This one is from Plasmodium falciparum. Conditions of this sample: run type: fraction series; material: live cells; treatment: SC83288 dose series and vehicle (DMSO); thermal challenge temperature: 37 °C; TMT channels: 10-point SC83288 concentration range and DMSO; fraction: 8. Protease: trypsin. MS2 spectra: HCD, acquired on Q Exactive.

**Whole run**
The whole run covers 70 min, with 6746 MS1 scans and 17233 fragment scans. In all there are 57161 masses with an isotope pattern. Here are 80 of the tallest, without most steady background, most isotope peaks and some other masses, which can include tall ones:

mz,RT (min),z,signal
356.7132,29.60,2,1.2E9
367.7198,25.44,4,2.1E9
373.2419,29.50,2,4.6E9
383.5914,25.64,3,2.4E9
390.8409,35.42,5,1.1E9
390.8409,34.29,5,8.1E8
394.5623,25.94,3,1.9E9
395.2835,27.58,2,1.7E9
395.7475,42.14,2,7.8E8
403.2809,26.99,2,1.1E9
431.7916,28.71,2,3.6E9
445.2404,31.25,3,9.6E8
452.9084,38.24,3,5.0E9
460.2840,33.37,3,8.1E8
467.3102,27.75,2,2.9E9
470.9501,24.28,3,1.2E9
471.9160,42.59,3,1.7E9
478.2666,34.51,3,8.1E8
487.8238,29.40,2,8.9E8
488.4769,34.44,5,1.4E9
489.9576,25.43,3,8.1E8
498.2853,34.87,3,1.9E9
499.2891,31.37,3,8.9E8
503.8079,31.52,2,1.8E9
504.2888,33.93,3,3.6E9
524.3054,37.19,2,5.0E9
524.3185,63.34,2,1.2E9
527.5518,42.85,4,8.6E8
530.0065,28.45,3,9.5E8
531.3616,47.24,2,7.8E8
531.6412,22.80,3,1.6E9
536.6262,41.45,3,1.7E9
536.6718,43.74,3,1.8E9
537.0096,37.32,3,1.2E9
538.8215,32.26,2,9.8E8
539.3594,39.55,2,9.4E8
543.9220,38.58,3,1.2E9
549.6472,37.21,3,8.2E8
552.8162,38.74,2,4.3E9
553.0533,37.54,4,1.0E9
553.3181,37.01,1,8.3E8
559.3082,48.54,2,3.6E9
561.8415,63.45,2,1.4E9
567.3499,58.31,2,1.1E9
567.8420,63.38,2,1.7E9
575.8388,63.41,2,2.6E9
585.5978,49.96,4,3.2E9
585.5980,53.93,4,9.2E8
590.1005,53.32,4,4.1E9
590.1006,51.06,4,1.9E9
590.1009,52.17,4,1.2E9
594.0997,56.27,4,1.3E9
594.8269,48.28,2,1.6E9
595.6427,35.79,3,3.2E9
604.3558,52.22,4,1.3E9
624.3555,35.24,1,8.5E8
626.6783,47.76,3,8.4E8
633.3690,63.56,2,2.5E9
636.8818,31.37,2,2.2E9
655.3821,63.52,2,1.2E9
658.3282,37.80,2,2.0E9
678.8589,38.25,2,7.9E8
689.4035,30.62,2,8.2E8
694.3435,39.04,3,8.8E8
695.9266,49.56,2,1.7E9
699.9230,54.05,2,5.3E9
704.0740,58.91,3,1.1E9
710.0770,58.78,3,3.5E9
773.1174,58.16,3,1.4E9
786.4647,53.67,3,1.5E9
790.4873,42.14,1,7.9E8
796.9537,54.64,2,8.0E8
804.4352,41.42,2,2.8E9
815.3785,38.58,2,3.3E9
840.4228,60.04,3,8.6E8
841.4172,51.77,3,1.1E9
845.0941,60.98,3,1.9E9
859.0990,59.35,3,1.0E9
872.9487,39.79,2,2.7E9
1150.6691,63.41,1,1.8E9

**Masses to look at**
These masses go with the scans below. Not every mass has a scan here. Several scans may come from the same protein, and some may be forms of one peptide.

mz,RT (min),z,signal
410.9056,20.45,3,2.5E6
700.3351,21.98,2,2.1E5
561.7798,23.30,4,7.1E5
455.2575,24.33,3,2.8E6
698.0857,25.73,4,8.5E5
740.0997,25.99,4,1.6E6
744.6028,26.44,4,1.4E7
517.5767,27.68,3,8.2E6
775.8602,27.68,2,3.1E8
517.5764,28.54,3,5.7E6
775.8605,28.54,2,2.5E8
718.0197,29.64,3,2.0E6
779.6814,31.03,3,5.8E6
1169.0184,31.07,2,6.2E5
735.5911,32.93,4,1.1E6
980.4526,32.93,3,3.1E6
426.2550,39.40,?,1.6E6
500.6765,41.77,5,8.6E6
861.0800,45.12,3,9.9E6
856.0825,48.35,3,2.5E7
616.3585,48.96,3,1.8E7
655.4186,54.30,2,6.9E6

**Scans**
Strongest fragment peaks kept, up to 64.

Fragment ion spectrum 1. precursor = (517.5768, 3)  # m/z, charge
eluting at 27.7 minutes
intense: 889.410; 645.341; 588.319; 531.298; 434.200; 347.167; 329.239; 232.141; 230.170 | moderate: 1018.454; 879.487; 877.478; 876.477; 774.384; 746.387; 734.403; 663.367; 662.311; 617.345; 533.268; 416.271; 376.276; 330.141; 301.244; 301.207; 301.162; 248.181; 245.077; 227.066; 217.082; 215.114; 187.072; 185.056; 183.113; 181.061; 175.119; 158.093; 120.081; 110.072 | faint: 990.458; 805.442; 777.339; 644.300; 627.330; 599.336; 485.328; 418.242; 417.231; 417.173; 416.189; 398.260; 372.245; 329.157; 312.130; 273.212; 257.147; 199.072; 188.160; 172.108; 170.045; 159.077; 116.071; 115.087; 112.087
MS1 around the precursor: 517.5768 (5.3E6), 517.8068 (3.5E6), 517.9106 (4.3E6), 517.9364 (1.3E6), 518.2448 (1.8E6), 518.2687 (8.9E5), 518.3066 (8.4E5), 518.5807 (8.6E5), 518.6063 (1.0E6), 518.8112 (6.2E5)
Annotation: 112.087 = imm(R-17) | 158.093 = y1-17 | 159.077 = int. GE-28 | 175.119 = y1 | 187.072 = int. GE | 215.114 = y2-17 | 217.082 = int. ED-28 | 227.066 = int. ED-18 | 230.170 = whole tag | 232.141 = y2 | 245.077 = int. ED | 301.244 = a1 | 329.157 = y3-18 | 329.239 = b1 | 330.141 = y3-17 | 347.167 = y3 | 398.260 = b2-18 | 416.189 = y4-18 | 416.271 = b2 | 417.173 = y4-17 | 434.200 = y4 | 531.298 = b3 | 533.268 = y5 | 588.319 = b4 | 617.345 = a5 | 627.330 = b5-18 | 644.300 = y6-18 | 645.341 = b5 | 662.311 = y6 | 746.387 = a6 | 774.384 = b6 | 777.339 = y7 | 889.410 = b7 | 990.458 = a8 | 1018.454 = b8
Match: [TMT6plex]-VSN[Deamidated]GGEDEVSN[Deamidated]GR (99%)

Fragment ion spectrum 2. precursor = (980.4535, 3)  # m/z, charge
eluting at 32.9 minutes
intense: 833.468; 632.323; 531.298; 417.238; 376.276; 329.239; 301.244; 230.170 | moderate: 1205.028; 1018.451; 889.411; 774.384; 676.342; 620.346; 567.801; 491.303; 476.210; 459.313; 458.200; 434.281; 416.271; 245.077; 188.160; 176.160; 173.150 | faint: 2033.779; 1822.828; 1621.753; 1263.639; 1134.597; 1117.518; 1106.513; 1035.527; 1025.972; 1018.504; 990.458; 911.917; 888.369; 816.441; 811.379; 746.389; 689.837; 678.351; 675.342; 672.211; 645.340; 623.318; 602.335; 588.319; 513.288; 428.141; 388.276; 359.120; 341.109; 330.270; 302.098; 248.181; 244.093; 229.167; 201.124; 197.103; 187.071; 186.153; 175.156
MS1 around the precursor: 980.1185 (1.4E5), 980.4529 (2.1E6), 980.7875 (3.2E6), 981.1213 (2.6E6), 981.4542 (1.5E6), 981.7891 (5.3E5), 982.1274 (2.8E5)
Against scan 1, the neutral mass is about 1388.63 Da heavier. Shared peaks include that scan's b1, b2, b3, b4, b5, b6, b7 and b8. Moved by the same mass: that scan's y4 to 1822.828 (y15 here).
Annotation: 187.071 = int. GE | 230.170 = whole tag | 244.093 = int. GGE | 245.077 = int. ED | 301.244 = a1 | 302.098 = int. GED | 329.239 = b1 | 359.120 = int. N[Deamidated]GGE | 376.276 = y1 | 388.276 = a2 | 416.271 = b2 | 417.238 = y5(2+) | 458.200 = int. N[Deamidated]GRE | 491.303 = y2 | 513.288 = b3-18 | 531.298 = b3 | 567.801 = y8(2+) | 588.319 = b4 | 602.335 = y3-18 | 620.346 = y3 | 623.318 = y9-18(2+) | 632.323 = y9(2+) | 645.340 = b5 | 689.837 = y10(2+) | 746.389 = a6 | 774.384 = b6 | 811.379 = y13(2+) | 816.441 = y5-17 | 833.468 = y5 | 889.411 = b7 | 911.917 = y15(2+) | 990.458 = a8 | 1018.451 = b8 | 1018.504 = y7-17 | 1025.972 = y17(2+) | 1035.527 = y7 | 1117.518 = b9 | 1134.597 = y8 | 1205.028 = y21(2+) | 1263.639 = y9 | 1621.753 = y13 | 1822.828 = y15
Match: [TMT6plex]-VSN[Deamidated]GGEDEVSNGGEDEVSN[Deamidated]GREDK[TMT6plex] (99%)

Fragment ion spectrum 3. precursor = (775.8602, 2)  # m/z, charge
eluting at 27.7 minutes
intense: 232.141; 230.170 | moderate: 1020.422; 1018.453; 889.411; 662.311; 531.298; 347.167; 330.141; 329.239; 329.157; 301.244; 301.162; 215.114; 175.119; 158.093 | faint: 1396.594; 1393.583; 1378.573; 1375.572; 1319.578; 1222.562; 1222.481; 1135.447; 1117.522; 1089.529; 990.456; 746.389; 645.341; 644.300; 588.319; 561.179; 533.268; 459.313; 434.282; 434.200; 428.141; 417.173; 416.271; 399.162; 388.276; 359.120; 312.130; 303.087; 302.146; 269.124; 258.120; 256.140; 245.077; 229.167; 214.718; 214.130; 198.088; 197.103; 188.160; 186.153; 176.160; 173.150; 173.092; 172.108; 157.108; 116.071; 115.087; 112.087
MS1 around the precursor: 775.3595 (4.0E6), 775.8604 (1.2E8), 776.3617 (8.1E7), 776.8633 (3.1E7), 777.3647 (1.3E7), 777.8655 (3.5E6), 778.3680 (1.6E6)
Same neutral mass as scan 1, in a different charge state and at about the same time. The peaks in common include that scan's b7, b8, y1, y2, y3, y4, y5 and y6.
Annotation: 112.087 = imm(R-17) | 157.108 = y1-18 | 158.093 = y1-17 | 175.119 = y1 | 214.130 = y2-18 | 215.114 = y2-17 | 230.170 = whole tag | 232.141 = y2 | 245.077 = int. ED | 301.244 = a1 | 329.157 = y3-18 | 329.239 = b1 | 330.141 = y3-17 | 347.167 = y3 | 359.120 = int. N[Deamidated]GGE | 388.276 = a2 | 416.271 = b2 | 417.173 = y4-17 | 434.200 = y4 | 531.298 = b3 | 533.268 = y5 | 588.319 = b4 | 644.300 = y6-18 | 645.341 = b5 | 662.311 = y6 | 889.411 = b7 | 990.456 = a8 | 1018.453 = b8 | 1020.422 = y10 | 1089.529 = a9 | 1117.522 = b9 | 1135.447 = y11 | 1222.481 = y12 | 1319.578 = b11
Match: [TMT6plex]-VSN[Deamidated]GGEDEVSN[Deamidated]GR (99%)

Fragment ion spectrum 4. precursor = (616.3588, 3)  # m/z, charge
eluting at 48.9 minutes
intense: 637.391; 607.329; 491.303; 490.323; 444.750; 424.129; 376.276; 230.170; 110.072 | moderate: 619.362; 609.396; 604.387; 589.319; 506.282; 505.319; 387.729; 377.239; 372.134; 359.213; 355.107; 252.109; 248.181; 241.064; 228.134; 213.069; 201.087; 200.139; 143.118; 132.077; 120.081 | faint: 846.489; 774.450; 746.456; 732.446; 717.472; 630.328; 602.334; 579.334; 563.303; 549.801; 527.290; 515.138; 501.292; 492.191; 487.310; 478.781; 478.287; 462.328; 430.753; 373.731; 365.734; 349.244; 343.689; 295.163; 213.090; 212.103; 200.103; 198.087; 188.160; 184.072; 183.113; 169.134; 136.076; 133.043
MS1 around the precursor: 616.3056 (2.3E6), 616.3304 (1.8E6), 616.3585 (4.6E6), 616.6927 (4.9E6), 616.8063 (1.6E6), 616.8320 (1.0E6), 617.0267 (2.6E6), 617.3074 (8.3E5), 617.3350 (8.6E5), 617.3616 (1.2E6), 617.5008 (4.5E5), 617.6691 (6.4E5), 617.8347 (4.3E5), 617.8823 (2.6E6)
Annotation: 110.072 = imm(H) | 120.081 = imm(F) | 200.139 = int. NL-28 | 228.134 = int. NL | 230.170 = whole tag | 252.109 = int. HN | 349.244 = a1 | 376.276 = y1 | 377.239 = b1 | 387.729 = b4(2+) | 444.750 = b5(2+) | 462.328 = a2 | 487.310 = y2-18 | 490.323 = b2 | 501.292 = b6(2+) | 505.319 = y2 | 549.801 = b7-17(2+) | 602.334 = y3-17 | 609.396 = a3 | 619.362 = y3 | 637.391 = b3 | 732.446 = y4 | 746.456 = a4 | 774.450 = b4 | 846.489 = y5
Match: [TMT6plex]-FLFHNLNINEK[TMT6plex] (99%)

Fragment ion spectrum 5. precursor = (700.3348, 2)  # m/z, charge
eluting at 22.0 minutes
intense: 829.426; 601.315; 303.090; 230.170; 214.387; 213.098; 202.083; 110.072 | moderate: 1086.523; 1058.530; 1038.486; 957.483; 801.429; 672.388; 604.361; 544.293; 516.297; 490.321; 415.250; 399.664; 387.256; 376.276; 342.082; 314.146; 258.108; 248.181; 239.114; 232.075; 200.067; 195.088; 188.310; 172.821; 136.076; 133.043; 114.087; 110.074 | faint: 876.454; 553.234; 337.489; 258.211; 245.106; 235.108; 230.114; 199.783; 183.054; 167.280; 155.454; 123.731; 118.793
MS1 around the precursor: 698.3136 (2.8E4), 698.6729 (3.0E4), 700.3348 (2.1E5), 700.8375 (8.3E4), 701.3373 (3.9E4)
Annotation: 110.072 = imm(H) | 195.088 = y2-18 | 213.098 = y2 | 230.114 = int. QE-28 | 230.170 = whole tag | 239.114 = int. TH | 258.108 = int. QE | 314.146 = y3 | 387.256 = a2 | 415.250 = b2 | 516.297 = a3 | 544.293 = b3 | 553.234 = y5-18 | 601.315 = b4 | 801.429 = a6 | 829.426 = b6 | 957.483 = b7 | 1058.530 = a8 | 1086.523 = b8
Match: [TMT6plex]-GQEGVEQETHG (99%)

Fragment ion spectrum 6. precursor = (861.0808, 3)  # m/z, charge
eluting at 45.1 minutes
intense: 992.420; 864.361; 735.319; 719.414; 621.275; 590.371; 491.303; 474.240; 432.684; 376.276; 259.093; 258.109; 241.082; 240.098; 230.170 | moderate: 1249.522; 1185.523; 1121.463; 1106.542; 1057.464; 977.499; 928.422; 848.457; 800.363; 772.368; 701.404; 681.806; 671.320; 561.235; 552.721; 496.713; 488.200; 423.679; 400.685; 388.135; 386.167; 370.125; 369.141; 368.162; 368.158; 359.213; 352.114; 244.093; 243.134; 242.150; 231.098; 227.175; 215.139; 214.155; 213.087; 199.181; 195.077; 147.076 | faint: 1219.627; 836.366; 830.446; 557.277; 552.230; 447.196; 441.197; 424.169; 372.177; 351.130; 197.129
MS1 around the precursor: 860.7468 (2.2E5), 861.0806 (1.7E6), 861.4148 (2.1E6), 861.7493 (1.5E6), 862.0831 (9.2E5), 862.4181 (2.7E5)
Annotation: 199.181 = int. LL-28 | 214.155 = int. QL-28 | 215.139 = int. LE-28 | 227.175 = int. LL | 230.170 = whole tag | 231.098 = int. EE-28 | 240.098 = int. EQ-18 | 241.082 = int. EE-18 | 242.150 = int. QL | 243.134 = int. LE | 244.093 = int. NE | 258.109 = int. EQ | 259.093 = int. EE | 359.213 = b1 | 368.158 = int. QEQ-18 | 370.125 = int. EEE-18 | 372.177 = int. LEE | 376.276 = y1 | 386.167 = int. QEQ | 388.135 = int. EEE | 474.240 = b2 | 491.303 = y2 | 557.277 = b3-64 | 590.371 = y3 | 621.275 = b3 | 671.320 = b4-64 | 701.404 = y4-18 | 719.414 = y4 | 735.319 = b4 | 800.363 = b5-64 | 830.446 = y5-18 | 836.366 = a5 | 848.457 = y5 | 864.361 = b5 | 928.422 = b6-64 | 977.499 = y6 | 992.420 = b6 | 1057.464 = b7-64 | 1106.542 = y7 | 1121.463 = b7 | 1185.523 = b8-64 | 1219.627 = y8 | 1249.522 = b8
Match: [TMT6plex]-EDM[Oxidation]NEQEQLLEEEEVDK[TMT6plex] (99%)

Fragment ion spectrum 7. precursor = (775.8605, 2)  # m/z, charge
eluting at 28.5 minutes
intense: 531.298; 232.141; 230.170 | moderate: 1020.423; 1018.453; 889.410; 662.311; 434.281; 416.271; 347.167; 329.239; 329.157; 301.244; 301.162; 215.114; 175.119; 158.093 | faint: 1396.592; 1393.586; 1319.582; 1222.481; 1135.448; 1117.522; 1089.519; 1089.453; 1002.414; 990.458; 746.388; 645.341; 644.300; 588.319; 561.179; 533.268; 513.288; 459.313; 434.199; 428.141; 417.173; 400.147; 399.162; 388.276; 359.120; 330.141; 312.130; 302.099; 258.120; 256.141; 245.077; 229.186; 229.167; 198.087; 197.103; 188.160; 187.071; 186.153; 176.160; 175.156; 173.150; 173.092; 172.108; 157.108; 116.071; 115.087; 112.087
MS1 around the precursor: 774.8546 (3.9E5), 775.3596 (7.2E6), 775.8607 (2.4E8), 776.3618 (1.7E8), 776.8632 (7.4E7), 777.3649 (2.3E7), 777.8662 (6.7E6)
Same precursor as scan 3. The peaks in common include that scan's y2, y3, y4, y5, y6, y10, y11 and y12.
Annotation: 112.087 = imm(R-17) | 157.108 = y1-18 | 158.093 = y1-17 | 175.119 = y1 | 187.071 = int. GE | 215.114 = y2-17 | 230.170 = whole tag | 232.141 = y2 | 245.077 = int. ED | 301.244 = a1 | 302.099 = int. GED | 329.157 = y3-18 | 329.239 = b1 | 330.141 = y3-17 | 347.167 = y3 | 359.120 = int. N[Deamidated]GGE | 388.276 = a2 | 416.271 = b2 | 417.173 = y4-17 | 434.199 = y4 | 513.288 = b3-18 | 531.298 = b3 | 533.268 = y5 | 588.319 = b4 | 644.300 = y6-18 | 645.341 = b5 | 662.311 = y6 | 889.410 = b7 | 990.458 = a8 | 1002.414 = y10-18 | 1018.453 = b8 | 1020.423 = y10 | 1117.522 = b9 | 1135.448 = y11 | 1222.481 = y12 | 1319.582 = b11
Match: [TMT6plex]-VSN[Deamidated]GGEDEVSN[Deamidated]GR (99%)

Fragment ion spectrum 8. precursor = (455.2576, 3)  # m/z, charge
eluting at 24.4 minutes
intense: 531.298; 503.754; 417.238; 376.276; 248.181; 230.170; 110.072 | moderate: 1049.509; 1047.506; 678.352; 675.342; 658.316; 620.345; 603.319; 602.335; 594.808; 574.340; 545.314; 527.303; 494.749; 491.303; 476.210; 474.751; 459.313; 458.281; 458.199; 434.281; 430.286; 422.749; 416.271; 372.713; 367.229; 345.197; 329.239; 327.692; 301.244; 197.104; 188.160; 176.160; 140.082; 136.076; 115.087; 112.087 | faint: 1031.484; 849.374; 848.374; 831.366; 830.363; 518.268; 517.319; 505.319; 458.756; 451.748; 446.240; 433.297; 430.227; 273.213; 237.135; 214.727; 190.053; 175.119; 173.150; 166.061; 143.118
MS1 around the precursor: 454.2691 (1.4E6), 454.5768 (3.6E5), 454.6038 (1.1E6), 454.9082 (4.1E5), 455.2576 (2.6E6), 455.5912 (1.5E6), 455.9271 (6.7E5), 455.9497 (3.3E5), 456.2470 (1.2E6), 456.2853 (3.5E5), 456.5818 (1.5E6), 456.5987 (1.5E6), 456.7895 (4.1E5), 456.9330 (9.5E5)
Compared with scan 2, the neutral mass is about 1575.59 Da lighter. Recurring here: scan 2's b1, b2, b3, y1, y2, y3 and y5(2+).
Annotation: 112.087 = imm(R-17) | 230.170 = whole tag | 301.244 = a1 | 329.239 = b1 | 372.713 = b5(2+) | 376.276 = y1 | 416.271 = b2 | 417.238 = y5(2+) | 458.199 = int. N[Deamidated]GRE | 474.751 = y6(2+) | 491.303 = y2 | 494.749 = b7(2+) | 518.268 = y7(2+) | 531.298 = b3 | 602.335 = y3-18 | 603.319 = y3-17 | 620.345 = y3
Match: [TMT6plex]-VSN[Deamidated]GREDK[TMT6plex] (99%)

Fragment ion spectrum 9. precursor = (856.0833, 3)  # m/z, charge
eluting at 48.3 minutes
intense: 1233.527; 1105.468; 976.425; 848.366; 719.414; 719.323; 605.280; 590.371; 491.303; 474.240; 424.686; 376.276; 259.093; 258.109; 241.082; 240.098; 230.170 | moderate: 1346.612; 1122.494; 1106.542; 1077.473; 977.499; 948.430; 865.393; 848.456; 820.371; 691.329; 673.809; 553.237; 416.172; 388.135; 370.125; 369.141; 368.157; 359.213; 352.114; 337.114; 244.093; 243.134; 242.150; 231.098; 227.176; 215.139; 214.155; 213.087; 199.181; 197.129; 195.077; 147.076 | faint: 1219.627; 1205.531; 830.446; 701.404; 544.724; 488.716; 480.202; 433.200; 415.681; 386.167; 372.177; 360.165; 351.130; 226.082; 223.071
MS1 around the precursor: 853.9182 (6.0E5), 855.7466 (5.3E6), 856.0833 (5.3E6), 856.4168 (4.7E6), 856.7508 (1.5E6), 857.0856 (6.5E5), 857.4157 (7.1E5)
Annotation: 199.181 = int. LL-28 | 214.155 = int. QL-28 | 215.139 = int. LE-28 | 226.082 = int. NE-18 | 227.176 = int. LL | 230.170 = whole tag | 231.098 = int. EE-28 | 240.098 = int. EQ-18 | 241.082 = int. EE-18 | 242.150 = int. QL | 243.134 = int. LE | 244.093 = int. NE | 258.109 = int. EQ | 259.093 = int. EE | 359.213 = b1 | 368.157 = int. QEQ-18 | 370.125 = int. EEE-18 | 372.177 = int. LEE | 376.276 = y1 | 386.167 = int. QEQ | 388.135 = int. EEE | 474.240 = b2 | 491.303 = y2 | 590.371 = y3 | 605.280 = b3 | 691.329 = a4 | 701.404 = y4-18 | 719.323 = b4 | 719.414 = y4 | 820.371 = a5 | 830.446 = y5-18 | 848.366 = b5 | 848.456 = y5 | 948.430 = a6 | 976.425 = b6 | 977.499 = y6 | 1077.473 = a7 | 1105.468 = b7 | 1106.542 = y7 | 1205.531 = a8 | 1219.627 = y8 | 1233.527 = b8 | 1346.612 = b9
Match: [TMT6plex]-EDMNEQEQLLEEEEVDK[TMT6plex] picked at isotope +1 (99%)

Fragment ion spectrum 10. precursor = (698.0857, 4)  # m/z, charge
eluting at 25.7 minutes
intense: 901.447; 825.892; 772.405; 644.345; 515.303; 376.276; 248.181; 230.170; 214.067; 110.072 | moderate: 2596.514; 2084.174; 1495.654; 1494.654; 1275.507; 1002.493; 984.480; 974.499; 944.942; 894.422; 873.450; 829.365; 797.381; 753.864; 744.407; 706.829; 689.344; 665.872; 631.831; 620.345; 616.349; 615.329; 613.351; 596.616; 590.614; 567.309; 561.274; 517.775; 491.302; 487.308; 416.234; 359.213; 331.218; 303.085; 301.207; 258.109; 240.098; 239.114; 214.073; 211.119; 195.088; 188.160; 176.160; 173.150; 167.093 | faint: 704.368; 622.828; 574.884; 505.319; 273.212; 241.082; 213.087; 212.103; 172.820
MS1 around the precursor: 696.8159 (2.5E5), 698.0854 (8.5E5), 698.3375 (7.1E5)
Against scan 8, the neutral mass is about 1425.56 Da heavier. Shared peaks include that scan's y1, y2 and y3.
Annotation: 110.072 = imm(H) | 167.093 = int. HG-28 | 195.088 = int. HG | 211.119 = int. TH-28 | 230.170 = whole tag | 239.114 = int. TH | 240.098 = int. EQ-18 | 258.109 = int. EQ | 331.218 = a1 | 359.213 = b1 | 376.276 = y1 | 416.234 = b2 | 487.308 = a3 | 491.302 = y2 | 515.303 = b3 | 517.775 = y7(2+) | 561.274 = b8-18(2+) | 567.309 = y8(2+) | 596.616 = y14(3+) | 616.349 = a4 | 620.345 = y3 | 622.828 = y9-18(2+) | 631.831 = y9(2+) | 644.345 = b4 | 689.344 = y10(2+) | 706.829 = b11(2+) | 744.407 = a5 | 753.864 = y11(2+) | 772.405 = b5 | 797.381 = y12(2+) | 825.892 = y13(2+) | 873.450 = a6 | 894.422 = y14(2+) | 901.447 = b6 | 944.942 = y15(2+) | 974.499 = a7 | 984.480 = b7-18 | 1002.493 = b7
Match: [TMT6plex]-EGVEQETHGSEDEVSNGREDK[TMT6plex] (99%)

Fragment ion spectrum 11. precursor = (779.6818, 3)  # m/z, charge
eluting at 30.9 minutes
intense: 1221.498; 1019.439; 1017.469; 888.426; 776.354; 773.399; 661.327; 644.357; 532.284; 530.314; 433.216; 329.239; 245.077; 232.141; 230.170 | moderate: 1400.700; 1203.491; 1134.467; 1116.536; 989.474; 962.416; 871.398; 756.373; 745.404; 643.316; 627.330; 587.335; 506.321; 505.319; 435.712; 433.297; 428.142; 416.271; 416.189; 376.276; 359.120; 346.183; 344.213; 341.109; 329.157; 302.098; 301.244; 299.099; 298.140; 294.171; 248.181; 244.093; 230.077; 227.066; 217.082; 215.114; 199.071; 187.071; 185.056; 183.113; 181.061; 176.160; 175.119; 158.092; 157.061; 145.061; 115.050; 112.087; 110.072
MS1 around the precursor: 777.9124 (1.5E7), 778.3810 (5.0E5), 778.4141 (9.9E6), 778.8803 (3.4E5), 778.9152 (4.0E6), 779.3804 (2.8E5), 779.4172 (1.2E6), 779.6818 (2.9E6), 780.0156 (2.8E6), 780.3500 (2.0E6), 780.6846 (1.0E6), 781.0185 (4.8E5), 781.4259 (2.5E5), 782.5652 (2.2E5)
Compared with scan 2, this peptide measures about 602.32 Da lighter. The peaks in common include scan 2's b1 and b2. Shifted by that mass: that scan's y7 to 433.216 (y4 here), y8 to 532.284 (y5 here), y9 to 661.327 (y6 here), y13 to 1019.439 (y10 here).
Annotation: 112.087 = imm(R-17) | 115.050 = int. GG | 158.092 = y1-17 | 175.119 = y1 | 187.071 = int. GE | 215.114 = y2-17 | 217.082 = int. ED-28 | 227.066 = int. ED-18 | 230.077 = int. N[Deamidated]GG | 230.170 = whole tag | 232.141 = y2 | 244.093 = int. GGE | 245.077 = int. ED | 301.244 = a1 | 302.098 = int. GED | 329.157 = y3-17 | 329.239 = b1 | 346.183 = y3 | 359.120 = int. GGED | 416.189 = y4-17 | 416.271 = b2 | 433.216 = y4 | 530.314 = b3 | 532.284 = y5 | 587.335 = b4 | 627.330 = b5-17 | 643.316 = y6-18 | 644.357 = b5 | 661.327 = y6 | 745.404 = a6 | 756.373 = b6-17 | 773.399 = b6 | 776.354 = y7 | 871.398 = b7-17 | 888.426 = b7 | 962.416 = y9 | 989.474 = a8 | 1017.469 = b8 | 1019.439 = y10 | 1116.536 = b9 | 1134.467 = y11 | 1203.491 = y12-18 | 1221.498 = y12
Match: [TMT6plex]-VSNGGEDEVSN[Deamidated]GGEDEVSNGR (90%)

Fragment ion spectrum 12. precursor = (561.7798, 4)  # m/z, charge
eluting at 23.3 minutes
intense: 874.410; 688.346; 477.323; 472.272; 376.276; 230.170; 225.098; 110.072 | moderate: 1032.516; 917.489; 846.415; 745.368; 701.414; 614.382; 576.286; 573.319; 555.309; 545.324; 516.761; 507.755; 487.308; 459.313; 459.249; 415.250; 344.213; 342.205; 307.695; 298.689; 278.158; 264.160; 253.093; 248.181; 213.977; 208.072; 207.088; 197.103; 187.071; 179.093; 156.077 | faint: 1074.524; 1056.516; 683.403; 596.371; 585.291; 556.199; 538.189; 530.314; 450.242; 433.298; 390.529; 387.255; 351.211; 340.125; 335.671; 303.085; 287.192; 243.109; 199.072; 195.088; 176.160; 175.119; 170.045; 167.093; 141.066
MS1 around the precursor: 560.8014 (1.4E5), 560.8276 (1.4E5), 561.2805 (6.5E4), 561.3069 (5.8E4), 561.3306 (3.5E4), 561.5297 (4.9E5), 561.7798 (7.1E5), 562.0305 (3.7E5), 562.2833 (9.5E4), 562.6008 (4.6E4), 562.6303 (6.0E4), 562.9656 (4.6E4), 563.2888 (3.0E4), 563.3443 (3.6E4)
Annotation: 110.072 = imm(H) | 187.071 = int. GE | 197.103 = int. SH-28 | 207.088 = int. SH-18 | 225.098 = int. SH | 230.170 = whole tag | 253.093 = int. HN[Deamidated] | 287.192 = b1 | 298.689 = y3-18(2+) | 307.695 = y3(2+) | 340.125 = int. SHN[Deamidated] | 342.205 = y4-18(2+) | 344.213 = b2 | 351.211 = y4(2+) | 376.276 = y1 | 387.255 = a3 | 390.529 = y8(3+) | 415.250 = b3 | 450.242 = y6-18(2+) | 459.249 = y6(2+) | 459.313 = y2-18 | 472.272 = b4 | 477.323 = y2 | 507.755 = y7-18(2+) | 516.761 = y7(2+) | 545.324 = a5 | 555.309 = b5-18 | 573.319 = b5 | 576.286 = y8-18(2+) | 585.291 = y8(2+) | 596.371 = y3-18 | 614.382 = y3 | 683.403 = y4-18 | 688.346 = b6 | 701.414 = y4 | 745.368 = b7 | 846.415 = a8 | 874.410 = b8 | 917.489 = y6 | 1032.516 = y7 | 1056.516 = b10-18 | 1074.524 = b10
Match: [TMT6plex]-GGAGTDGELSHN[Deamidated]SESHTK[TMT6plex] picked at isotope +1 (90%)

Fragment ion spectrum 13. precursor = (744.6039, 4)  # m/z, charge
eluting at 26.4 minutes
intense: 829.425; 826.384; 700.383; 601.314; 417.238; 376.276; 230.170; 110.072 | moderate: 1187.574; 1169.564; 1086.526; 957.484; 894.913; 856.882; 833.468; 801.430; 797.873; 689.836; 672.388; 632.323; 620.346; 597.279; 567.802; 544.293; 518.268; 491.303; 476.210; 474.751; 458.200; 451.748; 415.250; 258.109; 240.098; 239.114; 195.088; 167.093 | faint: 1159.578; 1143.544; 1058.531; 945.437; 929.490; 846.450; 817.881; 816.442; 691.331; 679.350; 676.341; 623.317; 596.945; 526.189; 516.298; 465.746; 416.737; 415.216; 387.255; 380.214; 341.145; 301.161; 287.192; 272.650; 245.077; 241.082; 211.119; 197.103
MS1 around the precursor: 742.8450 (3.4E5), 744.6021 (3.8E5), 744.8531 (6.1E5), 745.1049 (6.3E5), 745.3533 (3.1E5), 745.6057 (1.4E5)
Against scan 8, this peptide measures about 1611.64 Da heavier. Shared peaks include scan 8's y1, y2, y3, y5(2+), y6(2+) and y7(2+).
Annotation: 110.072 = imm(H) | 167.093 = int. HG-28 | 195.088 = int. HG | 211.119 = int. TH-28 | 230.170 = whole tag | 239.114 = int. TH | 240.098 = int. QE-18 | 245.077 = int. ED | 258.109 = int. QE | 287.192 = b1 | 376.276 = y1 | 380.214 = y4-17(2+) | 387.255 = a2 | 415.250 = b2 | 417.238 = y5(2+) | 458.200 = int. N[Deamidated]GRE | 465.746 = y6-18(2+) | 474.751 = y6(2+) | 491.303 = y2 | 516.298 = a3 | 518.268 = y7(2+) | 544.293 = b3 | 567.802 = y8(2+) | 596.945 = y14(3+) | 597.279 = y14(3+) isotope | 601.314 = b4 | 620.346 = y3 | 623.317 = y9-18(2+) | 632.323 = y9(2+) | 672.388 = a5 | 689.836 = y10(2+) | 691.331 = b11(2+) | 700.383 = b5 | 797.873 = y12(2+) | 801.430 = a6 | 816.442 = y5-17 | 826.384 = y13(2+) | 829.425 = b6 | 833.468 = y5 | 856.882 = b14(2+) | 894.913 = y14(2+) | 929.490 = a7 | 945.437 = y15(2+) | 957.484 = b7 | 1058.531 = a8 | 1086.526 = b8 | 1159.578 = a9 | 1169.564 = b9-18 | 1187.574 = b9
Match: [TMT6plex]-GQEGVEQETHGSEDEVSN[Deamidated]GREDK[TMT6plex] (99%)

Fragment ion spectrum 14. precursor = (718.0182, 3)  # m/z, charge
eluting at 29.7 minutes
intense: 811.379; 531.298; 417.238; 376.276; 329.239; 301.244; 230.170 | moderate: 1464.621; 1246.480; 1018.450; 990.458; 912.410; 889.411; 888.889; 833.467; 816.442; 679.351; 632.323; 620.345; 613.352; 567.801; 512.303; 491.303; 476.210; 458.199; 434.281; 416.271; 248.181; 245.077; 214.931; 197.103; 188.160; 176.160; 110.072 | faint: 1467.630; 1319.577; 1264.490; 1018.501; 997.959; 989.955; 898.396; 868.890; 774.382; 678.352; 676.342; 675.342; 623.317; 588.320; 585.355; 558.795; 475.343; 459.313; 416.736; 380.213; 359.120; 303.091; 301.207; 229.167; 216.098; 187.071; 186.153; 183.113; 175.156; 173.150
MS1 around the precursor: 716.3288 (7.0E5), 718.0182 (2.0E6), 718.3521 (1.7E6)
Against scan 1, this peptide measures about 601.32 Da heavier. The peaks in common include scan 1's b1, b2, b3, b4, b6, b7 and b8. Moved by the same mass: scan 1's y2 to 833.467 (y5 here).
Annotation: 187.071 = int. GE | 230.170 = whole tag | 245.077 = int. ED | 301.244 = a1 | 329.239 = b1 | 359.120 = int. N[Deamidated]GGE | 376.276 = y1 | 380.213 = y4-17(2+) | 416.271 = b2 | 417.238 = y5(2+) | 458.199 = int. N[Deamidated]GRE | 491.303 = y2 | 531.298 = b3 | 558.795 = y8-18(2+) | 567.801 = y8(2+) | 588.320 = b4 | 620.345 = y3 | 623.317 = y9-18(2+) | 632.323 = y9(2+) | 774.382 = b6 | 811.379 = y13(2+) | 816.442 = y5-17 | 833.467 = y5 | 868.890 = y14(2+) | 888.889 = b15(2+) | 889.411 = b7 | 912.410 = y15(2+) | 990.458 = a8 | 1018.450 = b8 | 1018.501 = y7-17 | 1319.577 = b11
Match: [TMT6plex]-VSN[Deamidated]GGEDEVSN[Deamidated]GREDK[TMT6plex] (99%)

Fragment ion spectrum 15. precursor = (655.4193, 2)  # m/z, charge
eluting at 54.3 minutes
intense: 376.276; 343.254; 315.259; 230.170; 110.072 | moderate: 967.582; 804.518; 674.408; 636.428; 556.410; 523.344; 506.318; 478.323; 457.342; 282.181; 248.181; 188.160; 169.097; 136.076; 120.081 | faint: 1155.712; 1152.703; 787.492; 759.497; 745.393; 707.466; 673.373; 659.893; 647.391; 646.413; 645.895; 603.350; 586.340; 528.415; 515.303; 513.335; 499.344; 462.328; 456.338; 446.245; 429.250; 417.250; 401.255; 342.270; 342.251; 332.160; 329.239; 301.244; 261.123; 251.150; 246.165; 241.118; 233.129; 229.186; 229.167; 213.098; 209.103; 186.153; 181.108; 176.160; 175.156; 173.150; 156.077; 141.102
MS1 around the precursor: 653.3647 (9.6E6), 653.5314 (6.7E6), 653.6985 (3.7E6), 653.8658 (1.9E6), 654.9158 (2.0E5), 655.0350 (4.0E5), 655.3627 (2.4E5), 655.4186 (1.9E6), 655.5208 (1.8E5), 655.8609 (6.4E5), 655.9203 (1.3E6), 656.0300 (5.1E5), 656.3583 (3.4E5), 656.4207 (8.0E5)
Annotation: 120.081 = imm(F) | 136.076 = imm(Y) | 230.170 = whole tag | 282.181 = int. PAL | 315.259 = a1 | 332.160 = int. YPA | 343.254 = b1 | 376.276 = y1 | 429.250 = int. PALF | 478.323 = a2 | 506.318 = b2 | 523.344 = y2 | 636.428 = y3 | 646.413 = precursor-18(2+) | 674.408 = b4 | 707.466 = y4 | 759.497 = a5 | 787.492 = b5 | 804.518 = y5 | 967.582 = y6
Match: [TMT6plex]-IYPALFK[TMT6plex] (99%)

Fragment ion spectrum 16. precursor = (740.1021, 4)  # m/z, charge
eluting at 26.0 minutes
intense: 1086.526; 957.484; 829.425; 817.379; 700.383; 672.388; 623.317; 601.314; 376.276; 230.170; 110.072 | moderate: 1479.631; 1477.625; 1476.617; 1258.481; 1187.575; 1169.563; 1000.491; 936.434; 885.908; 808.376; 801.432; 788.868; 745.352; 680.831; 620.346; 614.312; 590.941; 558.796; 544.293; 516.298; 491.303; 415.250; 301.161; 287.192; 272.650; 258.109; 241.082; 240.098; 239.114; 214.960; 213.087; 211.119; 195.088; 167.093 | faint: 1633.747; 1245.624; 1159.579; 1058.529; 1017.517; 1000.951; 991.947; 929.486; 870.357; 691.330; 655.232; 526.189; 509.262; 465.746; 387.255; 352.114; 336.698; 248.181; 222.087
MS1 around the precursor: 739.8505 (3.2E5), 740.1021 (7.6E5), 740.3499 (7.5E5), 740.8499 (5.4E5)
Relative to scan 13, this peptide measures about 18.01 Da lighter. Shared peaks include scan 13's b6, b7, b8, b9, b11(2+), y1, y2 and y3. Shifted by that mass, divided by the ion's charge: scan 13's y6(2+) to 465.746, y7(2+) to 509.262, y8(2+) to 558.796, y9(2+) to 623.317, y10(2+) to 680.831.
Annotation: 110.072 = imm(H) | 167.093 = int. HG-28 | 195.088 = int. HG | 211.119 = int. TH-28 | 230.170 = whole tag | 239.114 = int. TH | 240.098 = int. QE-18 | 258.109 = int. QE | 287.192 = b1 | 376.276 = y1 | 387.255 = a2 | 415.250 = b2 | 465.746 = y6(2+) | 491.303 = y2 | 509.262 = y7(2+) | 516.298 = a3 | 544.293 = b3 | 558.796 = y8(2+) | 590.941 = y14(3+) | 601.314 = b4 | 614.312 = y9-18(2+) | 620.346 = y3 | 623.317 = y9(2+) | 672.388 = a5 | 680.831 = y10(2+) | 691.330 = b11(2+) | 700.383 = b5 | 745.352 = y11(2+) | 788.868 = y12(2+) | 801.432 = a6 | 808.376 = y13-18(2+) | 817.379 = y13(2+) | 829.425 = b6 | 885.908 = y14(2+) | 929.486 = a7 | 936.434 = y15(2+) | 957.484 = b7 | 991.947 = y16-18(2+) | 1000.491 = y7-17 | 1000.951 = y16(2+) | 1017.517 = y7 | 1058.529 = a8 | 1086.526 = b8 | 1159.579 = a9 | 1169.563 = b9-18 | 1187.575 = b9 | 1245.624 = y9 | 1633.747 = y13
Match: [TMT6plex]-GQEGVEQETHGSEDEVSN[Ammonia-loss]GREDK[TMT6plex] (70%)

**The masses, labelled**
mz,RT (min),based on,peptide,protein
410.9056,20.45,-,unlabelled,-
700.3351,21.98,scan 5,[TMT6plex]-GQEGVEQETHG,PF10_0343
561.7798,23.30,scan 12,[TMT6plex]-GGAGTDGELSHN[Deamidated]SESHTK[TMT6plex] picked at isotope +1,PF10_0343
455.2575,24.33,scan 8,[TMT6plex]-VSN[Deamidated]GREDK[TMT6plex],PF10_0343
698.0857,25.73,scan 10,[TMT6plex]-EGVEQETHGSEDEVSNGREDK[TMT6plex],PF10_0343
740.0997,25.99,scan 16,[TMT6plex]-GQEGVEQETHGSEDEVSN[Ammonia-loss]GREDK[TMT6plex] (uncertain),"PF10_0343, if the peptide is right"
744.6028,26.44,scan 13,[TMT6plex]-GQEGVEQETHGSEDEVSN[Deamidated]GREDK[TMT6plex],PF10_0343
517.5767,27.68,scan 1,[TMT6plex]-VSN[Deamidated]GGEDEVSN[Deamidated]GR,PF10_0343
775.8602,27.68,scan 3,[TMT6plex]-VSN[Deamidated]GGEDEVSN[Deamidated]GR,PF10_0343
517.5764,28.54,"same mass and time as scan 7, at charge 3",[TMT6plex]-VSN[Deamidated]GGEDEVSN[Deamidated]GR,PF10_0343
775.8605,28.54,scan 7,[TMT6plex]-VSN[Deamidated]GGEDEVSN[Deamidated]GR,PF10_0343
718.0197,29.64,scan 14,[TMT6plex]-VSN[Deamidated]GGEDEVSN[Deamidated]GREDK[TMT6plex],PF10_0343
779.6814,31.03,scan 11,[TMT6plex]-VSNGGEDEVSN[Deamidated]GGEDEVSNGR,PF10_0343
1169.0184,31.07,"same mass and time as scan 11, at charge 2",[TMT6plex]-VSNGGEDEVSN[Deamidated]GGEDEVSNGR,PF10_0343
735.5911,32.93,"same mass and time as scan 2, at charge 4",[TMT6plex]-VSN[Deamidated]GGEDEVSNGGEDEVSN[Deamidated]GREDK[TMT6plex],PF10_0343
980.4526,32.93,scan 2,[TMT6plex]-VSN[Deamidated]GGEDEVSNGGEDEVSN[Deamidated]GREDK[TMT6plex],PF10_0343
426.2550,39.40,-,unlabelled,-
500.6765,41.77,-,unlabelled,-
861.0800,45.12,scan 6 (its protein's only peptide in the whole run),[TMT6plex]-EDM[Oxidation]NEQEQLLEEEEVDK[TMT6plex],"Mannose-6-phosphate isomerase, putative (Q8IAL6) (rests on one peptide)"
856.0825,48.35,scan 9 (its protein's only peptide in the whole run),[TMT6plex]-EDMNEQEQLLEEEEVDK[TMT6plex] picked at isotope +1,"Mannose-6-phosphate isomerase, putative (Q8IAL6) (rests on one peptide)"
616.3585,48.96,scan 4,[TMT6plex]-FLFHNLNINEK[TMT6plex],GluPho
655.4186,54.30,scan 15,[TMT6plex]-IYPALFK[TMT6plex],GluPho

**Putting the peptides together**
- Scans 1, 2, 3, 5, 7, 8, 10, 11, 12, 13 and 14: 9 peptides of S-antigen protein (PF10_0343, Q03400). These scans cover residues 90-136 and 553-570 of its 585 residues. Scan 16 may belong here too.
- Scans 4 and 15: 2 peptides of Bifunctional glucose-6-phosphate 1-dehydrogenase/6-phosphogluconolactonase (GluPho, Q8IKU0). These scans cover residues 108-118 and 355-361 of its 910 residues.